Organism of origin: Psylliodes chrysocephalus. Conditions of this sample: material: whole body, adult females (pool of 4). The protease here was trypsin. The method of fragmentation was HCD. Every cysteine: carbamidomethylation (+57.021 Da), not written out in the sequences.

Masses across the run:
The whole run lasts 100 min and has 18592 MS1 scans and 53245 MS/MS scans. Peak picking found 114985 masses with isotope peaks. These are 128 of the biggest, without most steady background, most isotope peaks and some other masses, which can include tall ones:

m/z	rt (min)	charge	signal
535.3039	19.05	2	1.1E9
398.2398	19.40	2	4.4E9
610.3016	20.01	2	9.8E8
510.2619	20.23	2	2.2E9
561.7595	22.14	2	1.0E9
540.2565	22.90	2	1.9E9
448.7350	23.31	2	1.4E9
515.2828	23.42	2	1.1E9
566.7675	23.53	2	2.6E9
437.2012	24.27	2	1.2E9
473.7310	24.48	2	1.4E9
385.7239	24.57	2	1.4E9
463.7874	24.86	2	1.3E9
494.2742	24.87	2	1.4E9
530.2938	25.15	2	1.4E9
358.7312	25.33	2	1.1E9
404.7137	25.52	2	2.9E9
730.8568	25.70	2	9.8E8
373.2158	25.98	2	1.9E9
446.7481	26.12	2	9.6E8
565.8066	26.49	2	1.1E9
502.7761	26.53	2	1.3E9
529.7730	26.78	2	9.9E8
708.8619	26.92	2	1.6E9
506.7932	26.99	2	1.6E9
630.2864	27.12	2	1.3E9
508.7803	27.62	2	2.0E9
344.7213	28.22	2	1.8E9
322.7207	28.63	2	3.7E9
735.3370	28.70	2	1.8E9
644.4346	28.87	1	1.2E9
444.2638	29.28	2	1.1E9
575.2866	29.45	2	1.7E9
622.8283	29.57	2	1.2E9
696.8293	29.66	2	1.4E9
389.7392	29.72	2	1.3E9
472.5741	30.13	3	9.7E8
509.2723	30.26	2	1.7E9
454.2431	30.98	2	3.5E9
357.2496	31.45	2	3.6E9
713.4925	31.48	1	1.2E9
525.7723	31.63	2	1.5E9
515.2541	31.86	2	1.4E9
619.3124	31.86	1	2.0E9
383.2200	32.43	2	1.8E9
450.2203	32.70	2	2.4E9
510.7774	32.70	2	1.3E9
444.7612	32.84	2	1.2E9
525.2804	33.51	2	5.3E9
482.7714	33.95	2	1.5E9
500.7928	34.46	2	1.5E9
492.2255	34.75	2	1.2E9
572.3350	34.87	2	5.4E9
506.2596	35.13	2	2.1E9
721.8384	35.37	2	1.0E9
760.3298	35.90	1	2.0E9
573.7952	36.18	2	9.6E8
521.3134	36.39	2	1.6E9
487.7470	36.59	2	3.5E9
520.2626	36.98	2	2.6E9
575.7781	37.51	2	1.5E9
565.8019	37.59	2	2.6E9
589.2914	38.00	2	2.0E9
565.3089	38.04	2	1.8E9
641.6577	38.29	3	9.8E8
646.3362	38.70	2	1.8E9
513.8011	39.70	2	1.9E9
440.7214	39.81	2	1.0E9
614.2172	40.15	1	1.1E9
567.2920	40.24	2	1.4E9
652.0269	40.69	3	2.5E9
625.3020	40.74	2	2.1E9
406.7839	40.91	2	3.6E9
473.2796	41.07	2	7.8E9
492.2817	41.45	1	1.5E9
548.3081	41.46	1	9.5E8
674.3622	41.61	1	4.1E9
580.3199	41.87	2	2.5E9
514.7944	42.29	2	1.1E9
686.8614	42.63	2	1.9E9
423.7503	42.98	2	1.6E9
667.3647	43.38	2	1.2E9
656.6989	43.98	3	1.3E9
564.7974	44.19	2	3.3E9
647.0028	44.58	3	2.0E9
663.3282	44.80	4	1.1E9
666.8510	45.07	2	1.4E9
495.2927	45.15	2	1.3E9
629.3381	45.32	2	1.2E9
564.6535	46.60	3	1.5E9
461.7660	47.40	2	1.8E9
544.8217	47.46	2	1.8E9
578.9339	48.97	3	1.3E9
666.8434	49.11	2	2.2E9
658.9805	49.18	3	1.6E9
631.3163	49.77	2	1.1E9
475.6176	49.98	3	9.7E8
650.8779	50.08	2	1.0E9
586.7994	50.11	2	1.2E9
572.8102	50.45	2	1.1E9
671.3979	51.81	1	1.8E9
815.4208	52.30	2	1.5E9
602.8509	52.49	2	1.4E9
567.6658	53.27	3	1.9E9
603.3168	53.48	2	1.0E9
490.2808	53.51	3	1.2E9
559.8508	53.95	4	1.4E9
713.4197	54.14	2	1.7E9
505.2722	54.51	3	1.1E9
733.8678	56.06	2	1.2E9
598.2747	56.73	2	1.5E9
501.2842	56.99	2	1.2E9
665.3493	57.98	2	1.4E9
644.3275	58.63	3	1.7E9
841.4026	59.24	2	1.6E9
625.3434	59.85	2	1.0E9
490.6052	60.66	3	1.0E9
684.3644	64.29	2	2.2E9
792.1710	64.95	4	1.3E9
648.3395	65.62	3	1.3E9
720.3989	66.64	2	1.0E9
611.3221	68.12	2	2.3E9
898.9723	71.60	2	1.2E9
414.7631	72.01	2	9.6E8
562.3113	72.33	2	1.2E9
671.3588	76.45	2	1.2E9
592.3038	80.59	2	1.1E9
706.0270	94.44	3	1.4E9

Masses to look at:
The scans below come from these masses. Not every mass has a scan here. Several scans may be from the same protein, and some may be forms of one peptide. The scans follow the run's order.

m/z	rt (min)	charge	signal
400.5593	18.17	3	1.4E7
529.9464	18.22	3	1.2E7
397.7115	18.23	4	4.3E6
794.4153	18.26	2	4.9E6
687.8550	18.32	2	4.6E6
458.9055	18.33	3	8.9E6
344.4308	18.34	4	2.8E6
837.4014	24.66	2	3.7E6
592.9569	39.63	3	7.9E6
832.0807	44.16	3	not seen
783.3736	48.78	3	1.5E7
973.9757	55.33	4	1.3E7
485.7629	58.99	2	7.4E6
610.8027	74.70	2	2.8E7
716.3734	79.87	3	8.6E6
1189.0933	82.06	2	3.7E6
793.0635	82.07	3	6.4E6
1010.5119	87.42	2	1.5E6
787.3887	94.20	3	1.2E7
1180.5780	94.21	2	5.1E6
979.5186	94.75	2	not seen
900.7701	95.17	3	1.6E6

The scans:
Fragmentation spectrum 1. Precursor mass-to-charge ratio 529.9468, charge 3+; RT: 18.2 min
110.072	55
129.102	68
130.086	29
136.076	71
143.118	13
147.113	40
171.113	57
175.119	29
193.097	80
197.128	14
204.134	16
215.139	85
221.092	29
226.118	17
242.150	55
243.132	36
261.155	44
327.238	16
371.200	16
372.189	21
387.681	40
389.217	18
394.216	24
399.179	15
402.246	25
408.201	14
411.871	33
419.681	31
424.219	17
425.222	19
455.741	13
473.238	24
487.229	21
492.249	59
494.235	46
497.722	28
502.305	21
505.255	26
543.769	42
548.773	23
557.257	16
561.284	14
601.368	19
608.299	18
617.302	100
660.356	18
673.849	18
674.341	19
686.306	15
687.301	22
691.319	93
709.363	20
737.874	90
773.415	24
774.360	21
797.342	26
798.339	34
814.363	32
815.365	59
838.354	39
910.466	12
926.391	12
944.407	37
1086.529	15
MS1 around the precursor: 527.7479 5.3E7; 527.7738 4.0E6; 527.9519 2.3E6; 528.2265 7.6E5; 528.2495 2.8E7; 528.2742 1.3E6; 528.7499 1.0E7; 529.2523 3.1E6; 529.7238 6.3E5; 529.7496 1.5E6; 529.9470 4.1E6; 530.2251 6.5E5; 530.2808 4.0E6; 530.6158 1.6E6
Proposed sequence: LGAIHADHGDVIQNK 99%
Annotation:
110.072	55	immonium H
129.102	68	y1-H2O
130.086	29	y1-NH3
136.076	71	unassigned
143.118	13	a2
147.113	40	y1
171.113	57	b2
175.119	29	unassigned
193.097	80	unassigned
197.128	14	unassigned
204.134	16	unassigned
215.139	85	unassigned
221.092	29	unassigned
226.118	17	unassigned
242.150	55	b3
243.132	36	unassigned
261.155	44	y2
327.238	16	unassigned
371.200	16	unassigned
372.189	21	y3-NH3
387.681	40	unassigned
389.217	18	y3
394.216	24	unassigned
399.179	15	unassigned
402.246	25	unassigned
408.201	14	unassigned
411.871	33	unassigned
419.681	31	unassigned
424.219	17	unassigned
425.222	19	unassigned
455.741	13	y8²⁺
473.238	24	unassigned
487.229	21	unassigned
492.249	59	y14³⁺
494.235	46	b10²⁺
497.722	28	unassigned
502.305	21	unassigned
505.255	26	unassigned
543.769	42	b11²⁺
548.773	23	y10²⁺
557.257	16	unassigned
561.284	14	unassigned
601.368	19	y5
608.299	18	y11-H2O²⁺
617.302	100	y11²⁺
660.356	18	unassigned
673.849	18	y12²⁺
674.341	19	unassigned
686.306	15	unassigned
687.301	22	unassigned
691.319	93	unassigned
709.363	20	y13²⁺
737.874	90	y14²⁺
773.415	24	y7
774.360	21	unassigned
797.342	26	unassigned
798.339	34	unassigned
814.363	32	unassigned
815.365	59	unassigned
838.354	39	unassigned
910.466	12	y8
926.391	12	unassigned
944.407	37	unassigned
1086.529	15	b11

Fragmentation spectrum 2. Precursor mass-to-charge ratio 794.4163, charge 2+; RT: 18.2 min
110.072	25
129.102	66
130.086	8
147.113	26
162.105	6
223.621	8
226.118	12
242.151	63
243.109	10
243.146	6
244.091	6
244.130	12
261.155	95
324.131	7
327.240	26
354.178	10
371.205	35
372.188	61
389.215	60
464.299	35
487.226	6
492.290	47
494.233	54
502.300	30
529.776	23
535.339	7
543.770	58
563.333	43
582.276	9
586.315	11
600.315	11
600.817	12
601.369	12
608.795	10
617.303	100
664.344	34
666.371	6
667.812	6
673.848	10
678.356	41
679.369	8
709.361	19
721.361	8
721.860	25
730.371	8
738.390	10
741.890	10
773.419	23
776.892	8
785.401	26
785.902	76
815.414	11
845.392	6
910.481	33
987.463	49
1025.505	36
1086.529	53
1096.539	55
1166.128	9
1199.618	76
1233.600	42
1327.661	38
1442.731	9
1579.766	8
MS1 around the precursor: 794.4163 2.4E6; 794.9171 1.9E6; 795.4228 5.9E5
The same neutral mass as scan 1, at another charge and at about the same time. Recurring here: that scan's y2, y3, y5, y7, y8, y11²⁺, y12²⁺ and y13²⁺.
Proposed sequence: LGAIHADHGDVIQNK 99%
Annotation:
110.072	25	immonium H
129.102	66	y1-H2O
130.086	8	y1-NH3
147.113	26	y1
162.105	6	unassigned
223.621	8	unassigned
226.118	12	unassigned
242.151	63	b3
243.109	10	int. QN
243.146	6	y2-H2O
244.091	6	unassigned
244.130	12	y2-NH3
261.155	95	y2
324.131	7	int. HAD
327.240	26	unassigned
354.178	10	unassigned
371.205	35	y3-H2O
372.188	61	y3-NH3
389.215	60	y3
464.299	35	a5
487.226	6	unassigned
492.290	47	b5
494.233	54	b10²⁺
502.300	30	y4
529.776	23	unassigned
535.339	7	a6
543.770	58	b11²⁺
563.333	43	b6
582.276	9	unassigned
586.315	11	unassigned
600.315	11	b12²⁺
600.817	12	b12²⁺ M+1
601.369	12	y5
608.795	10	y11-NH3²⁺
617.303	100	y11²⁺
664.344	34	b13²⁺
666.371	6	unassigned
667.812	6	unassigned
673.848	10	y12²⁺
678.356	41	b7
679.369	8	unassigned
709.361	19	y13²⁺
721.361	8	b14²⁺
721.860	25	unassigned
730.371	8	unassigned
738.390	10	unassigned
741.890	10	unassigned
773.419	23	y7
776.892	8	unassigned
785.401	26	parent-H2O²⁺
785.902	76	parent-NH3²⁺
815.414	11	b8
845.392	6	unassigned
910.481	33	y8
987.463	49	b10
1025.505	36	y9
1086.529	53	b11
1096.539	55	y10
1166.128	9	unassigned
1199.618	76	b12
1233.600	42	y11
1327.661	38	b13
1442.731	9	unassigned
1579.766	8	unassigned

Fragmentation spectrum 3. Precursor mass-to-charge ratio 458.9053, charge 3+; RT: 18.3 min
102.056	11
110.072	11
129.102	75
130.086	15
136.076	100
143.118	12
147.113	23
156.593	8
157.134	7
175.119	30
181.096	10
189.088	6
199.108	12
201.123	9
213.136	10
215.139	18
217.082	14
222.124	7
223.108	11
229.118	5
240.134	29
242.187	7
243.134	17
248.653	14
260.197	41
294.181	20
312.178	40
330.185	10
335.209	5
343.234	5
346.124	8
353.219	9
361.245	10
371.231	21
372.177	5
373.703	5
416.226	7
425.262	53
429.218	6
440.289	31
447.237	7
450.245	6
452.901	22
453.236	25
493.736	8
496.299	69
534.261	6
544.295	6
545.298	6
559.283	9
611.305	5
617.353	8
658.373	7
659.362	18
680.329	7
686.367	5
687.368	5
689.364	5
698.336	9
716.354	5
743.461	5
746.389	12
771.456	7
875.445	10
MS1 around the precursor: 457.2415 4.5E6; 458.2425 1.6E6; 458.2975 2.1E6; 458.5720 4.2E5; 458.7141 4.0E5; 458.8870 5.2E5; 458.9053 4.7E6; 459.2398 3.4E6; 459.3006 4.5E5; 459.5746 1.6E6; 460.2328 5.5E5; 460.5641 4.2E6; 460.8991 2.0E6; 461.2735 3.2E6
Proposed sequence: EKLEESYALHR 99%
Annotation:
102.056	11	a1
110.072	11	immonium H
129.102	75	unassigned
130.086	15	unassigned
136.076	100	immonium Y
143.118	12	unassigned
147.113	23	unassigned
156.593	8	y2²⁺
157.134	7	unassigned
175.119	30	y1
181.096	10	unassigned
189.088	6	int. ES-CO
199.108	12	unassigned
201.123	9	unassigned
213.136	10	y3²⁺
215.139	18	int. LE-CO
217.082	14	int. ES
222.124	7	unassigned
223.108	11	unassigned
229.118	5	unassigned
240.134	29	b2-H2O
242.187	7	int. KL
243.134	17	int. LE
248.653	14	y4²⁺
260.197	41	unassigned
294.181	20	unassigned
312.178	40	y2
330.185	10	y5²⁺
335.209	5	unassigned
343.234	5	a3
346.124	8	int. EES
353.219	9	b3-H2O
361.245	10	unassigned
371.231	21	b3
372.177	5	int. LEE
373.703	5	y6²⁺
416.226	7	unassigned
425.262	53	y3
429.218	6	y7-H2O²⁺
440.289	31	unassigned
447.237	7	unassigned
450.245	6	unassigned
452.901	22	parent-H2O³⁺
453.236	25	parent-NH3³⁺
493.736	8	y8-H2O²⁺
496.299	69	y4
534.261	6	unassigned
544.295	6	unassigned
545.298	6	unassigned
559.283	9	y9²⁺
611.305	5	b5-H2O
617.353	8	unassigned
658.373	7	unassigned
659.362	18	y5
680.329	7	unassigned
686.367	5	unassigned
687.368	5	unassigned
689.364	5	unassigned
698.336	9	b6-H2O
716.354	5	b6
743.461	5	unassigned
746.389	12	y6
771.456	7	unassigned
875.445	10	y7

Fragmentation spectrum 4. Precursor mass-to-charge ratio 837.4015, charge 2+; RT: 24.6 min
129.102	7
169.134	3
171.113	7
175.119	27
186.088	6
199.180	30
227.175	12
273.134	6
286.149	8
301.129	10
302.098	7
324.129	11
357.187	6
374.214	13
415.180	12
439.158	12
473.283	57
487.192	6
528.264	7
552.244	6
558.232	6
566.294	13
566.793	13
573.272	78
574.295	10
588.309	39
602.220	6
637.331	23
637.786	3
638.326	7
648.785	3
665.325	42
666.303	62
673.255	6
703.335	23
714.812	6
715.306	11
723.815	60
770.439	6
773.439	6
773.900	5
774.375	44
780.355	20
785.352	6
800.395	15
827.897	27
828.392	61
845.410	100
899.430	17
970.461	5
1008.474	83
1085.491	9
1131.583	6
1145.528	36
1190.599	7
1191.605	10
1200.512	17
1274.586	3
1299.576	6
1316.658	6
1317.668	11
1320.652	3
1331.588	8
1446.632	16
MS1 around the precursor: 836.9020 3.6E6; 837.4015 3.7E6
Proposed sequence: LIDGEHYAADDVAQR picked at isotope +1 99%
Annotation:
129.102	7	unassigned
169.134	3	unassigned
171.113	7	int. VA
175.119	27	y1
186.088	6	unassigned
199.180	30	a2
227.175	12	b2
273.134	6	int. HY-CO
286.149	8	y2-NH3
301.129	10	int. HY
302.098	7	int. DGE
324.129	11	int. GEH
357.187	6	y3-NH3
374.214	13	y3
415.180	12	int. IDGE
439.158	12	int. DGEH
473.283	57	y4
487.192	6	int. GEHY
528.264	7	b5
552.244	6	unassigned
558.232	6	unassigned
566.294	13	unassigned
566.793	13	unassigned
573.272	78	y10²⁺
574.295	10	unassigned
588.309	39	y5
602.220	6	unassigned
637.331	23	a6
637.786	3	y11²⁺
638.326	7	unassigned
648.785	3	unassigned
665.325	42	b6
666.303	62	y12²⁺
673.255	6	unassigned
703.335	23	y6
714.812	6	y13-H2O²⁺
715.306	11	y13-NH3²⁺
723.815	60	y13²⁺
770.439	6	unassigned
773.439	6	unassigned
773.900	5	unassigned
774.375	44	y7
780.355	20	y14²⁺
785.352	6	unassigned
800.395	15	a7
827.897	27	parent-H2O²⁺
828.392	61	b7
845.410	100	y8
899.430	17	b8
970.461	5	b9
1008.474	83	y9
1085.491	9	b10
1131.583	6	unassigned
1145.528	36	y10
1190.599	7	unassigned
1191.605	10	unassigned
1200.512	17	b11
1274.586	3	y11
1299.576	6	b12
1316.658	6	unassigned
1317.668	11	unassigned
1320.652	3	unassigned
1331.588	8	y12
1446.632	16	y13

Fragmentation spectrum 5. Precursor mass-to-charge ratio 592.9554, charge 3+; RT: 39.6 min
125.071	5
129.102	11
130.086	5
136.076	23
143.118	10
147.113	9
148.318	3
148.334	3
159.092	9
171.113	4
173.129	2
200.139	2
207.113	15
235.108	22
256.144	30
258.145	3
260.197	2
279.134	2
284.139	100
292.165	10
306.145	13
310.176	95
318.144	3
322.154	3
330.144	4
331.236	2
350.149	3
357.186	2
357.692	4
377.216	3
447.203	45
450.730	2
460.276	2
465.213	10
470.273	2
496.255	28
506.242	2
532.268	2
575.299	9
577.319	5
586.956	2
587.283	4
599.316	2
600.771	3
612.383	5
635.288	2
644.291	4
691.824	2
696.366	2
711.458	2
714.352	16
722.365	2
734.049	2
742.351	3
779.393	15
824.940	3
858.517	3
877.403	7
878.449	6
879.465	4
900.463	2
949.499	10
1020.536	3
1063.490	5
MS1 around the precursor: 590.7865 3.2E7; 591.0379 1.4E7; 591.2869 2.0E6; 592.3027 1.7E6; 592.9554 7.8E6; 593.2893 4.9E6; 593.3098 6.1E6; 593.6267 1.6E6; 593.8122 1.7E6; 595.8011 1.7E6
Proposed sequence: RAEIEDYWHSLTEK 99%
Annotation:
125.071	5	unassigned
129.102	11	y1-H2O
130.086	5	y1-NH3
136.076	23	immonium Y
143.118	10	unassigned
147.113	9	y1
148.318	3	unassigned
148.334	3	unassigned
159.092	9	immonium W
171.113	4	unassigned
173.129	2	unassigned
200.139	2	unassigned
207.113	15	unassigned
235.108	22	unassigned
256.144	30	unassigned
258.145	3	y2-H2O
260.197	2	unassigned
279.134	2	unassigned
284.139	100	unassigned
292.165	10	unassigned
306.145	13	unassigned
310.176	95	unassigned
318.144	3	unassigned
322.154	3	unassigned
330.144	4	unassigned
331.236	2	unassigned
350.149	3	unassigned
357.186	2	b3
357.692	4	y6²⁺
377.216	3	unassigned
447.203	45	unassigned
450.730	2	y7²⁺
460.276	2	unassigned
465.213	10	unassigned
470.273	2	b4
496.255	28	unassigned
506.242	2	unassigned
532.268	2	y8²⁺
575.299	9	unassigned
577.319	5	y5
586.956	2	parent-H2O³⁺
587.283	4	parent-NH3³⁺
599.316	2	b5
600.771	3	b9²⁺
612.383	5	unassigned
635.288	2	b10-H2O²⁺
644.291	4	b10²⁺
691.824	2	b11-H2O²⁺
696.366	2	y6-H2O
711.458	2	unassigned
714.352	16	b6
722.365	2	unassigned
734.049	2	unassigned
742.351	3	b12-H2O²⁺
779.393	15	unassigned
824.940	3	unassigned
858.517	3	unassigned
877.403	7	b7
878.449	6	unassigned
879.465	4	unassigned
900.463	2	y7
949.499	10	unassigned
1020.536	3	unassigned
1063.490	5	b8
Further peaks fit a co-eluting peptide: YAAVGFDEALK (2+, m/z 592.30): 235.108 b2, 260.197 y2, 306.145 b3, 331.236 y3, 460.276 y4, 575.299 y5, 779.393 y7, 949.499 y9, 1020.536 y10

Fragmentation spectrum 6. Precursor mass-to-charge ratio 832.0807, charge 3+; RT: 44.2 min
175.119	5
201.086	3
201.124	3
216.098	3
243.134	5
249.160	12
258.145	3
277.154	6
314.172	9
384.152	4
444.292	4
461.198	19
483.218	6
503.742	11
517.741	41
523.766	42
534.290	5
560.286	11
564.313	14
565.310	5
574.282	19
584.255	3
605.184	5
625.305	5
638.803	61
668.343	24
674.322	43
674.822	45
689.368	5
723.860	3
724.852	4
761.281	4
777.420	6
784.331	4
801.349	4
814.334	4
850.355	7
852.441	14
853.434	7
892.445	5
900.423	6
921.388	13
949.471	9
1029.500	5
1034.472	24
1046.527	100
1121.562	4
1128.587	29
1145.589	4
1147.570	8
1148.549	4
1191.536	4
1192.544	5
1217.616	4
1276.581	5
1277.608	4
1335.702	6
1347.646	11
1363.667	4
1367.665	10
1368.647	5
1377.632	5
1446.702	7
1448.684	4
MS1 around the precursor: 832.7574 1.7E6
Proposed sequence: no confident match

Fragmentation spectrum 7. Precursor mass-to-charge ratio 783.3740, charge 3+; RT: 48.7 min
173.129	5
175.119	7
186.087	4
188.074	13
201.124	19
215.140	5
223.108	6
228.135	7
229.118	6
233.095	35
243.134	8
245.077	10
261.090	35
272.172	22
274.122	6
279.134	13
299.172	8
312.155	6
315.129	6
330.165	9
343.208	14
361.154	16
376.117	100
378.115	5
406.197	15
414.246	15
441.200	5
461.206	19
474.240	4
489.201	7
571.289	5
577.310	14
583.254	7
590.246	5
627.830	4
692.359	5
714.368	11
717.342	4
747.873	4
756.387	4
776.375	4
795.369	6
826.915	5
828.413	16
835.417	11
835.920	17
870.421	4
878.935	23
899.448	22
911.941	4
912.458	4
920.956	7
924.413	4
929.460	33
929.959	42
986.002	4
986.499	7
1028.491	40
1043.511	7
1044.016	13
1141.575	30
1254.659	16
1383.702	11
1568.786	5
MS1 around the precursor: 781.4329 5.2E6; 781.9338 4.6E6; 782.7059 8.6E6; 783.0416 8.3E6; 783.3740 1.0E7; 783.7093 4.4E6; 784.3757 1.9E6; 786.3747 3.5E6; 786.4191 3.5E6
Proposed sequence: MEDITSTGQELIEANHYAAPR picked at isotope +2 99%
Annotation:
173.129	5	unassigned
175.119	7	y1
186.087	4	int. GQ
188.074	13	unassigned
201.124	19	int. DI-CO
215.140	5	int. IT
223.108	6	unassigned
228.135	7	unassigned
229.118	6	int. DI
233.095	35	a2
243.134	8	int. EL
245.077	10	int. ED
261.090	35	b2
272.172	22	y2
274.122	6	unassigned
279.134	13	unassigned
299.172	8	unassigned
312.155	6	int. DIT-H2O
315.129	6	int. GQE
330.165	9	int. DIT
343.208	14	y3
361.154	16	unassigned
376.117	100	b3
378.115	5	unassigned
406.197	15	y7-NH3²⁺
414.246	15	y4
441.200	5	unassigned
461.206	19	a4
474.240	4	unassigned
489.201	7	b4
571.289	5	y10²⁺
577.310	14	y5
583.254	7	unassigned
590.246	5	b5
627.830	4	y11²⁺
692.359	5	y12²⁺
714.368	11	y6
717.342	4	unassigned
747.873	4	y13-NH3²⁺
756.387	4	y13²⁺
776.375	4	y14-NH3²⁺
795.369	6	unassigned
826.915	5	unassigned
828.413	16	y7
835.417	11	y15²⁺
835.920	17	y15²⁺ M+1
870.421	4	y16-NH3²⁺
878.935	23	y16²⁺
899.448	22	y8
911.941	4	unassigned
912.458	4	unassigned
920.956	7	unassigned
924.413	4	unassigned
929.460	33	y17²⁺
929.959	42	y17²⁺ M+1
986.002	4	y18²⁺
986.499	7	y18²⁺ M+1
1028.491	40	y9
1043.511	7	y19²⁺
1044.016	13	y19²⁺ M+1
1141.575	30	y10
1254.659	16	y11
1383.702	11	y12
1568.786	5	y14

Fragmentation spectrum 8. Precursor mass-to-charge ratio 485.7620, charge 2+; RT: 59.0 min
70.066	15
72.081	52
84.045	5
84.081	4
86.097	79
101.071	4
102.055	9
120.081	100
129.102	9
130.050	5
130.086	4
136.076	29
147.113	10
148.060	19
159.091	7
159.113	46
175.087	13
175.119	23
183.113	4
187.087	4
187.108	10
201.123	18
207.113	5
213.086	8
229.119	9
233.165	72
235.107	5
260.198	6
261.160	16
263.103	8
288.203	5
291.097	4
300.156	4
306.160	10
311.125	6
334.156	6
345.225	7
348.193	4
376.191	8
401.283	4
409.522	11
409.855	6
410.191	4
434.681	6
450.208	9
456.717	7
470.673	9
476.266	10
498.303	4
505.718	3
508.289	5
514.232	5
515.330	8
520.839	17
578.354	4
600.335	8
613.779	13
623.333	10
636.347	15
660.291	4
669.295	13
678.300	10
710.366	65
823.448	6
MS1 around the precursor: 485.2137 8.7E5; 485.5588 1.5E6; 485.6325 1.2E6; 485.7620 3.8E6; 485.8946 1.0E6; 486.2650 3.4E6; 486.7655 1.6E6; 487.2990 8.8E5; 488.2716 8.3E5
Proposed sequence: FLSFMGLR 99%
Annotation:
70.066	15	unassigned
72.081	52	unassigned
84.045	5	unassigned
84.081	4	unassigned
86.097	79	immonium L/I
101.071	4	unassigned
102.055	9	unassigned
120.081	100	immonium F
129.102	9	unassigned
130.050	5	unassigned
130.086	4	unassigned
136.076	29	unassigned
147.113	10	unassigned
148.060	19	unassigned
159.091	7	unassigned
159.113	46	unassigned
175.087	13	unassigned
175.119	23	y1
183.113	4	int. LS-H2O
187.087	4	unassigned
187.108	10	unassigned
201.123	18	int. LS
207.113	5	int. SF-CO
213.086	8	unassigned
229.119	9	unassigned
233.165	72	a2
235.107	5	int. SF
260.198	6	unassigned
261.160	16	b2
263.103	8	unassigned
288.203	5	y2
291.097	4	unassigned
300.156	4	unassigned
306.160	10	unassigned
311.125	6	unassigned
334.156	6	unassigned
345.225	7	y3
348.193	4	b3
376.191	8	unassigned
401.283	4	unassigned
409.522	11	unassigned
409.855	6	unassigned
410.191	4	unassigned
434.681	6	unassigned
450.208	9	unassigned
456.717	7	unassigned
470.673	9	unassigned
476.266	10	y4
498.303	4	unassigned
505.718	3	unassigned
508.289	5	unassigned
514.232	5	unassigned
515.330	8	unassigned
520.839	17	unassigned
578.354	4	unassigned
600.335	8	unassigned
613.779	13	unassigned
623.333	10	y5
636.347	15	unassigned
660.291	4	unassigned
669.295	13	unassigned
678.300	10	unassigned
710.366	65	y6
823.448	6	y7

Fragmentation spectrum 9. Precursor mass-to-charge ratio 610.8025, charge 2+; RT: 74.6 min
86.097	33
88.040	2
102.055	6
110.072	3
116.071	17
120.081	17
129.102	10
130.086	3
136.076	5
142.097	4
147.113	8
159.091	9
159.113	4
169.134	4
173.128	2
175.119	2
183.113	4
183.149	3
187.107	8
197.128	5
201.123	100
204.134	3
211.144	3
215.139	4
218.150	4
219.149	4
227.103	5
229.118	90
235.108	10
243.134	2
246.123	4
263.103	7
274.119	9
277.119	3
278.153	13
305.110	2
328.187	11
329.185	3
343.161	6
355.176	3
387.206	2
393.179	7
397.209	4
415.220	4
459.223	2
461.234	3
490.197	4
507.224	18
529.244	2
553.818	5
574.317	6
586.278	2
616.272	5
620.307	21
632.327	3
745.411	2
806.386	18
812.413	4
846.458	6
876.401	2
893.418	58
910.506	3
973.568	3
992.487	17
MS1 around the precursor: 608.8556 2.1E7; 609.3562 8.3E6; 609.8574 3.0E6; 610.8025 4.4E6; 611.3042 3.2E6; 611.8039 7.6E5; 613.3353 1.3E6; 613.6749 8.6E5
Proposed sequence: DLVSWINDMK 99%
Annotation:
86.097	33	immonium L/I
88.040	2	a1
102.055	6	unassigned
110.072	3	unassigned
116.071	17	unassigned
120.081	17	unassigned
129.102	10	y1-H2O
130.086	3	y1-NH3
136.076	5	unassigned
142.097	4	unassigned
147.113	8	y1
159.091	9	immonium W
159.113	4	int. VS-CO
169.134	4	unassigned
173.128	2	unassigned
175.119	2	unassigned
183.113	4	unassigned
183.149	3	unassigned
187.107	8	int. VS
197.128	5	unassigned
201.123	100	a2
204.134	3	unassigned
211.144	3	unassigned
215.139	4	unassigned
218.150	4	unassigned
219.149	4	unassigned
227.103	5	unassigned
229.118	90	b2
235.108	10	unassigned
243.134	2	unassigned
246.123	4	int. SW-CO
263.103	7	unassigned
274.119	9	int. SW
277.119	3	unassigned
278.153	13	y2
305.110	2	unassigned
328.187	11	b3
329.185	3	unassigned
343.161	6	int. IND
355.176	3	unassigned
387.206	2	int. SWI
393.179	7	y3
397.209	4	b4-H2O
415.220	4	b4
459.223	2	unassigned
461.234	3	unassigned
490.197	4	y4-NH3
507.224	18	y4
529.244	2	int. WIND
553.818	5	unassigned
574.317	6	unassigned
586.278	2	unassigned
616.272	5	unassigned
620.307	21	y5
632.327	3	unassigned
745.411	2	unassigned
806.386	18	y6
812.413	4	unassigned
846.458	6	unassigned
876.401	2	unassigned
893.418	58	y7
910.506	3	unassigned
973.568	3	unassigned
992.487	17	y8

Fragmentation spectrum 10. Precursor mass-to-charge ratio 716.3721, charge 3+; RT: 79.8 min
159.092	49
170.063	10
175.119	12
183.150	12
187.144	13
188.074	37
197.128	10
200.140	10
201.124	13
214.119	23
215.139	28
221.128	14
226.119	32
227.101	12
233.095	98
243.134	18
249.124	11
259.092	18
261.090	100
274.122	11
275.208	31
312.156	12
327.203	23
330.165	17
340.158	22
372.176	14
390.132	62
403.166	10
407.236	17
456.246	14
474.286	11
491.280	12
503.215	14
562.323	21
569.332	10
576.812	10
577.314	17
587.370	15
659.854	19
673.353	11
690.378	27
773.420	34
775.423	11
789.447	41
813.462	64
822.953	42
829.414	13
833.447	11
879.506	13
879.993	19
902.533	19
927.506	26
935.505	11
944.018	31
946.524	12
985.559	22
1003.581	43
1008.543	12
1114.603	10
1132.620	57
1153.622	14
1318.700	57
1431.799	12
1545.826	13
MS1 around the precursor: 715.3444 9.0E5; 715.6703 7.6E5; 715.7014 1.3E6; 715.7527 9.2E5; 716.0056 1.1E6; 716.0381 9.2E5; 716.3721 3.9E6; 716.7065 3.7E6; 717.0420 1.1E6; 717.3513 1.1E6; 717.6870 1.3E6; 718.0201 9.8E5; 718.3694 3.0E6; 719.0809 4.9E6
Proposed sequence: MEEIVNLWETLVQATDKK 99%
Annotation:
159.092	49	immonium W
170.063	10	unassigned
175.119	12	unassigned
183.150	12	unassigned
187.144	13	int. TL-CO
188.074	37	unassigned
197.128	10	int. TL-H2O
200.140	10	unassigned
201.124	13	unassigned
214.119	23	int. VN
215.139	28	int. TL
221.128	14	unassigned
226.119	32	unassigned
227.101	12	unassigned
233.095	98	a2
243.134	18	int. EI
249.124	11	unassigned
259.092	18	int. EE
261.090	100	b2
274.122	11	unassigned
275.208	31	y2
312.156	12	unassigned
327.203	23	int. IVN
330.165	17	unassigned
340.158	22	unassigned
372.176	14	int. EEI
390.132	62	b3
403.166	10	unassigned
407.236	17	unassigned
456.246	14	int. EIVN
474.286	11	unassigned
491.280	12	y4
503.215	14	b4
562.323	21	y5
569.332	10	unassigned
576.812	10	unassigned
577.314	17	unassigned
587.370	15	unassigned
659.854	19	y11²⁺
673.353	11	y6-NH3
690.378	27	y6
773.420	34	y13²⁺
775.423	11	unassigned
789.447	41	y7
813.462	64	unassigned
822.953	42	y14²⁺
829.414	13	b7
833.447	11	unassigned
879.506	13	unassigned
879.993	19	unassigned
902.533	19	y8
927.506	26	unassigned
935.505	11	y16-NH3²⁺
944.018	31	y16²⁺
946.524	12	unassigned
985.559	22	y9-H2O
1003.581	43	y9
1008.543	12	y17²⁺
1114.603	10	y10-H2O
1132.620	57	y10
1153.622	14	unassigned
1318.700	57	y11
1431.799	12	y12
1545.826	13	y13

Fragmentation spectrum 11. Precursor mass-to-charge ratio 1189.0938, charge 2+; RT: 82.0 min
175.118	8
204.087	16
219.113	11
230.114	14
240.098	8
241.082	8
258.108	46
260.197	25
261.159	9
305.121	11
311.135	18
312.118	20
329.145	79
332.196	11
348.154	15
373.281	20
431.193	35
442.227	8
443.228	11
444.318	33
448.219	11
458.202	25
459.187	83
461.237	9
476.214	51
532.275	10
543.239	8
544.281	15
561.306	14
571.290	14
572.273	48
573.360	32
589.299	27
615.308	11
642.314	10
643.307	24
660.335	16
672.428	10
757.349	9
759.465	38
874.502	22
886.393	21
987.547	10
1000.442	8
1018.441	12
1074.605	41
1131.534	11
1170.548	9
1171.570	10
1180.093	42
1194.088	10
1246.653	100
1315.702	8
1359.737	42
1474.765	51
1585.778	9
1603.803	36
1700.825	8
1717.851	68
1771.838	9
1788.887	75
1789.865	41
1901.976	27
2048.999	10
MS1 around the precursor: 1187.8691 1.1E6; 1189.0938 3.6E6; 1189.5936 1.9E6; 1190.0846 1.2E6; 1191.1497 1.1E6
Proposed sequence: QEAFLANEDLGDSLDSVEALIK 99%
Annotation:
175.118	8	unassigned
204.087	16	unassigned
219.113	11	int. AF
230.114	14	a2
240.098	8	b2-H2O
241.082	8	b2-NH3
258.108	46	b2
260.197	25	y2
261.159	9	int. FL
305.121	11	unassigned
311.135	18	b3-H2O
312.118	20	b3-NH3
329.145	79	b3
332.196	11	int. AFL
348.154	15	int. EAF
373.281	20	y3
431.193	35	unassigned
442.227	8	unassigned
443.228	11	unassigned
444.318	33	y4
448.219	11	a4
458.202	25	b4-H2O
459.187	83	b4-NH3
461.237	9	int. EAFL
476.214	51	b4
532.275	10	unassigned
543.239	8	unassigned
544.281	15	unassigned
561.306	14	a5
571.290	14	b5-H2O
572.273	48	b5-NH3
573.360	32	y5
589.299	27	b5
615.308	11	unassigned
642.314	10	unassigned
643.307	24	b6-NH3
660.335	16	b6
672.428	10	y6
757.349	9	b7-NH3
759.465	38	y7
874.502	22	unassigned
886.393	21	b8-NH3
987.547	10	unassigned
1000.442	8	b9-H2O
1018.441	12	b9
1074.605	41	y10
1131.534	11	b10
1170.548	9	b11-H2O
1171.570	10	unassigned
1180.093	42	parent-H2O²⁺
1194.088	10	unassigned
1246.653	100	y12
1315.702	8	unassigned
1359.737	42	y13
1474.765	51	y14
1585.778	9	unassigned
1603.803	36	y15
1700.825	8	y16-NH3
1717.851	68	y16
1771.838	9	unassigned
1788.887	75	y17
1789.865	41	unassigned
1901.976	27	y18
2048.999	10	unassigned

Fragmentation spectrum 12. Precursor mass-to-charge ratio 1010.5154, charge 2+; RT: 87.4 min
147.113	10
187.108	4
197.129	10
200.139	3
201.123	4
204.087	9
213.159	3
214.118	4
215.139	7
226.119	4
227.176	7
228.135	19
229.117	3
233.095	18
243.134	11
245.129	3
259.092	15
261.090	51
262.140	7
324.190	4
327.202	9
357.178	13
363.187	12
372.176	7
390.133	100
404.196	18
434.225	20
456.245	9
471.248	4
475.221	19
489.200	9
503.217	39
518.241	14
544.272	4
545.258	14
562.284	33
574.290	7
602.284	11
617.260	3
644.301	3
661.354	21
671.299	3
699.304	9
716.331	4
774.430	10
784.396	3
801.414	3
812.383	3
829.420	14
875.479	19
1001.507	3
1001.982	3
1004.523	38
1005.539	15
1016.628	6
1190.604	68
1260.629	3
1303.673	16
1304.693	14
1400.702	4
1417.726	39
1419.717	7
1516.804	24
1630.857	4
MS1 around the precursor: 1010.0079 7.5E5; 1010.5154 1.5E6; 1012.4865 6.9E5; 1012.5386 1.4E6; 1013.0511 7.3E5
Proposed sequence: MEEIVNLWETLVQATDK picked at isotope +1 99%
Annotation:
147.113	10	y1
187.108	4	unassigned
197.129	10	int. TL-H2O
200.139	3	int. NL-CO
201.123	4	unassigned
204.087	9	unassigned
213.159	3	int. IV
214.118	4	int. VN
215.139	7	int. TL
226.119	4	unassigned
227.176	7	unassigned
228.135	19	int. NL
229.117	3	unassigned
233.095	18	a2
243.134	11	int. EI
245.129	3	unassigned
259.092	15	int. EE
261.090	51	b2
262.140	7	y2
324.190	4	unassigned
327.202	9	int. IVN
357.178	13	unassigned
363.187	12	y3
372.176	7	int. EEI
390.133	100	b3
404.196	18	unassigned
434.225	20	y4
456.245	9	int. EIVN
471.248	4	int. EEIV
475.221	19	a4
489.200	9	unassigned
503.217	39	b4
518.241	14	unassigned
544.272	4	y5-H2O
545.258	14	y5-NH3
562.284	33	y5
574.290	7	a5
602.284	11	b5
617.260	3	unassigned
644.301	3	unassigned
661.354	21	y6
671.299	3	unassigned
699.304	9	b6-NH3
716.331	4	b6
774.430	10	y7
784.396	3	unassigned
801.414	3	a7
812.383	3	b7-NH3
829.420	14	b7
875.479	19	y8
1001.507	3	parent-NH3²⁺
1001.982	3	unassigned
1004.523	38	y9
1005.539	15	unassigned
1016.628	6	unassigned
1190.604	68	y10
1260.629	3	unassigned
1303.673	16	y11
1304.693	14	unassigned
1400.702	4	y12-NH3
1417.726	39	y12
1419.717	7	unassigned
1516.804	24	y13
1630.857	4	unassigned

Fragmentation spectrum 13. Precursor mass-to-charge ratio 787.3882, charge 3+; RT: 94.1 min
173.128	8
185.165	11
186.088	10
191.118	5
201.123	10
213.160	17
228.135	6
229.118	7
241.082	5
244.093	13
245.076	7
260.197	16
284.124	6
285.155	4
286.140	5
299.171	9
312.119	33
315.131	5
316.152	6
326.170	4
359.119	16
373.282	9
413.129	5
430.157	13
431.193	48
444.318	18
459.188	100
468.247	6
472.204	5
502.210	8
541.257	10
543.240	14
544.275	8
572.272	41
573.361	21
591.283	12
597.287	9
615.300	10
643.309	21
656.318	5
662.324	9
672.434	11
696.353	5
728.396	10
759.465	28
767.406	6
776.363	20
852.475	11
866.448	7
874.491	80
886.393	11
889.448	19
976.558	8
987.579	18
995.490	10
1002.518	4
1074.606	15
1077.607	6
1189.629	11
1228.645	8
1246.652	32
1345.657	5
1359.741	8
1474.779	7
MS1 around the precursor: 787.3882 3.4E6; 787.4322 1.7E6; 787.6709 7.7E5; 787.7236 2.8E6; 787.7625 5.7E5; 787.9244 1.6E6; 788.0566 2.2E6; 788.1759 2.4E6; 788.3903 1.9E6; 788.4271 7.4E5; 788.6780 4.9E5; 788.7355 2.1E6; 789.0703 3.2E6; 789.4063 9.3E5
Compared with scan 11, the neutral mass is about 17.03 Da lighter. Recurring here: that scan's y4, y5, y6, y7, y10, y12, y13 and y14. Shifted by that mass: scan 11's b2 to 241.082, b3 to 312.119, b4 to 459.188, b5 to 572.272, b6 to 643.309.
Proposed sequence: [Gln->pyro-Glu]-QEAFLANEDLGDSLDSVEALIK 99%
Annotation:
173.128	8	int. SL-CO
185.165	11	unassigned
186.088	10	int. AN
191.118	5	unassigned
201.123	10	int. SL
213.160	17	unassigned
228.135	6	unassigned
229.118	7	int. DL
241.082	5	b2
244.093	13	int. NE
245.076	7	int. ED
260.197	16	y2
284.124	6	a3
285.155	4	unassigned
286.140	5	int. DLG
299.171	9	int. LAN
312.119	33	b3
315.131	5	int. ANE
316.152	6	int. DSL
326.170	4	unassigned
359.119	16	int. NED
373.282	9	y3
413.129	5	unassigned
430.157	13	int. ANED
431.193	48	a4
444.318	18	y4
459.188	100	b4
468.247	6	unassigned
472.204	5	int. NEDL
502.210	8	unassigned
541.257	10	unassigned
543.240	14	unassigned
544.275	8	a5
572.272	41	b5
573.361	21	y5
591.283	12	unassigned
597.287	9	unassigned
615.300	10	unassigned
643.309	21	b6
656.318	5	unassigned
662.324	9	unassigned
672.434	11	y6
696.353	5	unassigned
728.396	10	unassigned
759.465	28	y7
767.406	6	unassigned
776.363	20	unassigned
852.475	11	unassigned
866.448	7	unassigned
874.491	80	y8
886.393	11	b8
889.448	19	unassigned
976.558	8	unassigned
987.579	18	y9
995.490	10	unassigned
1002.518	4	unassigned
1074.606	15	y10
1077.607	6	unassigned
1189.629	11	y11
1228.645	8	y12-H2O
1246.652	32	y12
1345.657	5	unassigned
1359.741	8	y13
1474.779	7	y14

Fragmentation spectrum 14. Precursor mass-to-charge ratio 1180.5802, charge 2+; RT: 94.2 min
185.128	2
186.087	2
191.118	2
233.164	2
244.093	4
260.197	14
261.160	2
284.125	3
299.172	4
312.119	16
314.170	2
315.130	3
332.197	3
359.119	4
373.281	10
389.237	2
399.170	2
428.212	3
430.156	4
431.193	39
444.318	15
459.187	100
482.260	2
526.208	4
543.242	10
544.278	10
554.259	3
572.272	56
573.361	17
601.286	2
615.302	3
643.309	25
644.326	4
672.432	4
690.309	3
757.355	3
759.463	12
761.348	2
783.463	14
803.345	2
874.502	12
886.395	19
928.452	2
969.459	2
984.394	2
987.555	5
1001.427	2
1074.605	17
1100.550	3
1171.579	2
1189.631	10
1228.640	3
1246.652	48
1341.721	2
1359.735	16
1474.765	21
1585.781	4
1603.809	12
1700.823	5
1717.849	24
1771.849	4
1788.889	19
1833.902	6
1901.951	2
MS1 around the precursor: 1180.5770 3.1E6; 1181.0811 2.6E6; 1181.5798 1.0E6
The same neutral mass as scan 13, at another charge and at about the same time. Recurring here: that scan's y5, y6, y7, y10, y11, y12, y13 and y14.
Proposed sequence: [Gln->pyro-Glu]-QEAFLANEDLGDSLDSVEALIK 99%
Annotation:
185.128	2	int. LA
186.087	2	int. AN
191.118	2	unassigned
233.164	2	int. FL-CO
244.093	4	int. NE
260.197	14	y2
261.160	2	int. FL
284.125	3	a3
299.172	4	int. LAN
312.119	16	b3
314.170	2	int. EAL
315.130	3	int. ANE
332.197	3	int. AFL
359.119	4	int. NED
373.281	10	y3
389.237	2	unassigned
399.170	2	unassigned
428.212	3	int. LANE
430.156	4	int. ANED
431.193	39	a4
444.318	15	y4
459.187	100	b4
482.260	2	unassigned
526.208	4	unassigned
543.242	10	unassigned
544.278	10	a5
554.259	3	b5-H2O
572.272	56	b5
573.361	17	y5
601.286	2	unassigned
615.302	3	unassigned
643.309	25	b6
644.326	4	unassigned
672.432	4	y6
690.309	3	unassigned
757.355	3	b7
759.463	12	y7
761.348	2	unassigned
783.463	14	unassigned
803.345	2	unassigned
874.502	12	unassigned
886.395	19	b8
928.452	2	unassigned
969.459	2	unassigned
984.394	2	b9-NH3
987.555	5	unassigned
1001.427	2	b9
1074.605	17	y10
1100.550	3	unassigned
1171.579	2	parent-H2O²⁺
1189.631	10	y11
1228.640	3	y12-H2O
1246.652	48	y12
1341.721	2	y13-H2O
1359.735	16	y13
1474.765	21	y14
1585.781	4	unassigned
1603.809	12	y15
1700.823	5	y16-NH3
1717.849	24	y16
1771.849	4	y17-NH3
1788.889	19	y17
1833.902	6	unassigned
1901.951	2	unassigned

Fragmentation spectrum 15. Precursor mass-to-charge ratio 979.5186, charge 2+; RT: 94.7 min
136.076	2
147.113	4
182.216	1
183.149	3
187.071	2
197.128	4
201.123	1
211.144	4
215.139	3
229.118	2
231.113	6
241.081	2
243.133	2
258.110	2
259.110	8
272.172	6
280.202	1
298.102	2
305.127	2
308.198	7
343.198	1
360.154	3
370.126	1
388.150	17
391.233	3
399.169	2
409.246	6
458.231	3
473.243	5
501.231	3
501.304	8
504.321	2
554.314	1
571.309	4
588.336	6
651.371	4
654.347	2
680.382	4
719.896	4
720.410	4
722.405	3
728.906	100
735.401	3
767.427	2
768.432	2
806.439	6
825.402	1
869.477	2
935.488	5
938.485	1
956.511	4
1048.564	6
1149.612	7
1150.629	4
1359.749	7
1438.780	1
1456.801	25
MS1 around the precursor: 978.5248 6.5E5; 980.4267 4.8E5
Proposed sequence: unassigned

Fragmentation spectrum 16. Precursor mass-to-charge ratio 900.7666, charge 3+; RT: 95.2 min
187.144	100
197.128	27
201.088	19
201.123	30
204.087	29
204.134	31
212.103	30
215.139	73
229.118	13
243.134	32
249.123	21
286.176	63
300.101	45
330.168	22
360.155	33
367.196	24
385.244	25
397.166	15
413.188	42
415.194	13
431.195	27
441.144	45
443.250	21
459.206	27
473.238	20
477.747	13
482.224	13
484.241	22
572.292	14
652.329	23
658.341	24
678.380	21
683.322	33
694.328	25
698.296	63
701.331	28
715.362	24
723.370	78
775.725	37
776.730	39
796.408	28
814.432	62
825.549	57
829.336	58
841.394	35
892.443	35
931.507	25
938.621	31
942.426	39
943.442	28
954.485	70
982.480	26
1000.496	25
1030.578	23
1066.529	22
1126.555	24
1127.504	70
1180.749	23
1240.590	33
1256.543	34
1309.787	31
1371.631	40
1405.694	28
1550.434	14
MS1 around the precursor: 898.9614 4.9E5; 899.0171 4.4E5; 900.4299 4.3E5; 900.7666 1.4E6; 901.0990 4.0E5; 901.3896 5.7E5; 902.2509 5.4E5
Proposed sequence: TIEDIELWLSEIEGQLMSEDYGK picked at isotope +2 99%
Annotation:
187.144	100	a2
197.128	27	b2-H2O
201.088	19	unassigned
201.123	30	unassigned
204.087	29	unassigned
204.134	31	y2
212.103	30	unassigned
215.139	73	b2
229.118	13	unassigned
243.134	32	unassigned
249.123	21	unassigned
286.176	63	unassigned
300.101	45	unassigned
330.168	22	int. LSE
360.155	33	unassigned
367.196	24	y3
385.244	25	unassigned
397.166	15	unassigned
413.188	42	unassigned
415.194	13	unassigned
431.195	27	unassigned
441.144	45	unassigned
443.250	21	int. LSEI
459.206	27	b4
473.238	20	unassigned
477.747	13	unassigned
482.224	13	y4
484.241	22	unassigned
572.292	14	b5
652.329	23	unassigned
658.341	24	unassigned
678.380	21	unassigned
683.322	33	b6-H2O
694.328	25	unassigned
698.296	63	y6
701.331	28	b6
715.362	24	unassigned
723.370	78	unassigned
775.725	37	unassigned
776.730	39	unassigned
796.408	28	b7-H2O
814.432	62	unassigned
825.549	57	unassigned
829.336	58	y7
841.394	35	y15-NH3²⁺
892.443	35	unassigned
931.507	25	unassigned
938.621	31	unassigned
942.426	39	y8
943.442	28	unassigned
954.485	70	unassigned
982.480	26	b8-H2O
1000.496	25	b8
1030.578	23	unassigned
1066.529	22	unassigned
1126.555	24	unassigned
1127.504	70	y10
1180.749	23	unassigned
1240.590	33	unassigned
1256.543	34	y11
1309.787	31	unassigned
1371.631	40	unassigned
1405.694	28	unassigned
1550.434	14	unassigned

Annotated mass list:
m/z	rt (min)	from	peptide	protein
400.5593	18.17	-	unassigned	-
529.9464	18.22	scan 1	LGAIHADHGDVIQNK	Spectrin alpha chain (A0A9P0G8J2)
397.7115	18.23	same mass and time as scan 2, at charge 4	LGAIHADHGDVIQNK	Spectrin alpha chain (A0A9P0G8J2)
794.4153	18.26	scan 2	LGAIHADHGDVIQNK	Spectrin alpha chain (A0A9P0G8J2)
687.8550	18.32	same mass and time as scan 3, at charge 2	EKLEESYALHR	Spectrin alpha chain (A0A9P0G8J2)
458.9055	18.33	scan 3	EKLEESYALHR	Spectrin alpha chain (A0A9P0G8J2)
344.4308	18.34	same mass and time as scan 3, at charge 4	EKLEESYALHR	Spectrin alpha chain (A0A9P0G8J2)
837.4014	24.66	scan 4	LIDGEHYAADDVAQR picked at isotope +1	Spectrin alpha chain (A0A9P0G8J2)
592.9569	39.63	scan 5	RAEIEDYWHSLTEK	Spectrin alpha chain (A0A9P0G8J2)
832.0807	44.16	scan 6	unassigned	-
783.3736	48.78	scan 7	MEDITSTGQELIEANHYAAPR picked at isotope +2	Spectrin alpha chain (A0A9P0G8J2)
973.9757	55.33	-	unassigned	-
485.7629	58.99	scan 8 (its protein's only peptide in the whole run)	FLSFMGLR	Uncharacterized protein (A0A9P0CV13) (rests on one peptide)
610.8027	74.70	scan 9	DLVSWINDMK	Spectrin alpha chain (A0A9P0G8J2)
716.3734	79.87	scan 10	MEEIVNLWETLVQATDKK	Spectrin alpha chain (A0A9P0G8J2)
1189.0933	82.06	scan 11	QEAFLANEDLGDSLDSVEALIK	Spectrin alpha chain (A0A9P0G8J2)
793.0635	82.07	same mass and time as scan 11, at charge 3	QEAFLANEDLGDSLDSVEALIK	Spectrin alpha chain (A0A9P0G8J2)
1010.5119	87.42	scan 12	MEEIVNLWETLVQATDK picked at isotope +1	Spectrin alpha chain (A0A9P0G8J2)
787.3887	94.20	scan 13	[Gln->pyro-Glu]-QEAFLANEDLGDSLDSVEALIK	Spectrin alpha chain (A0A9P0G8J2)
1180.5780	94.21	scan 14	[Gln->pyro-Glu]-QEAFLANEDLGDSLDSVEALIK	Spectrin alpha chain (A0A9P0G8J2)
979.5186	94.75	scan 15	unassigned	-
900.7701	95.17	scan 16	TIEDIELWLSEIEGQLMSEDYGK picked at isotope +2	Spectrin alpha chain (A0A9P0G8J2)

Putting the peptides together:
- Scans 1, 2, 3, 4, 5, 7, 9, 10, 11, 12, 13, 14 and 16: 10 peptides of Spectrin alpha chain (PSYICH_LOCUS6512, A0A9P0G8J2). These scans cover residues 325-353, 359-369, 376-385, 490-511, 537-551, 632-652, 657-674 and 690-712 of its 2415 residues.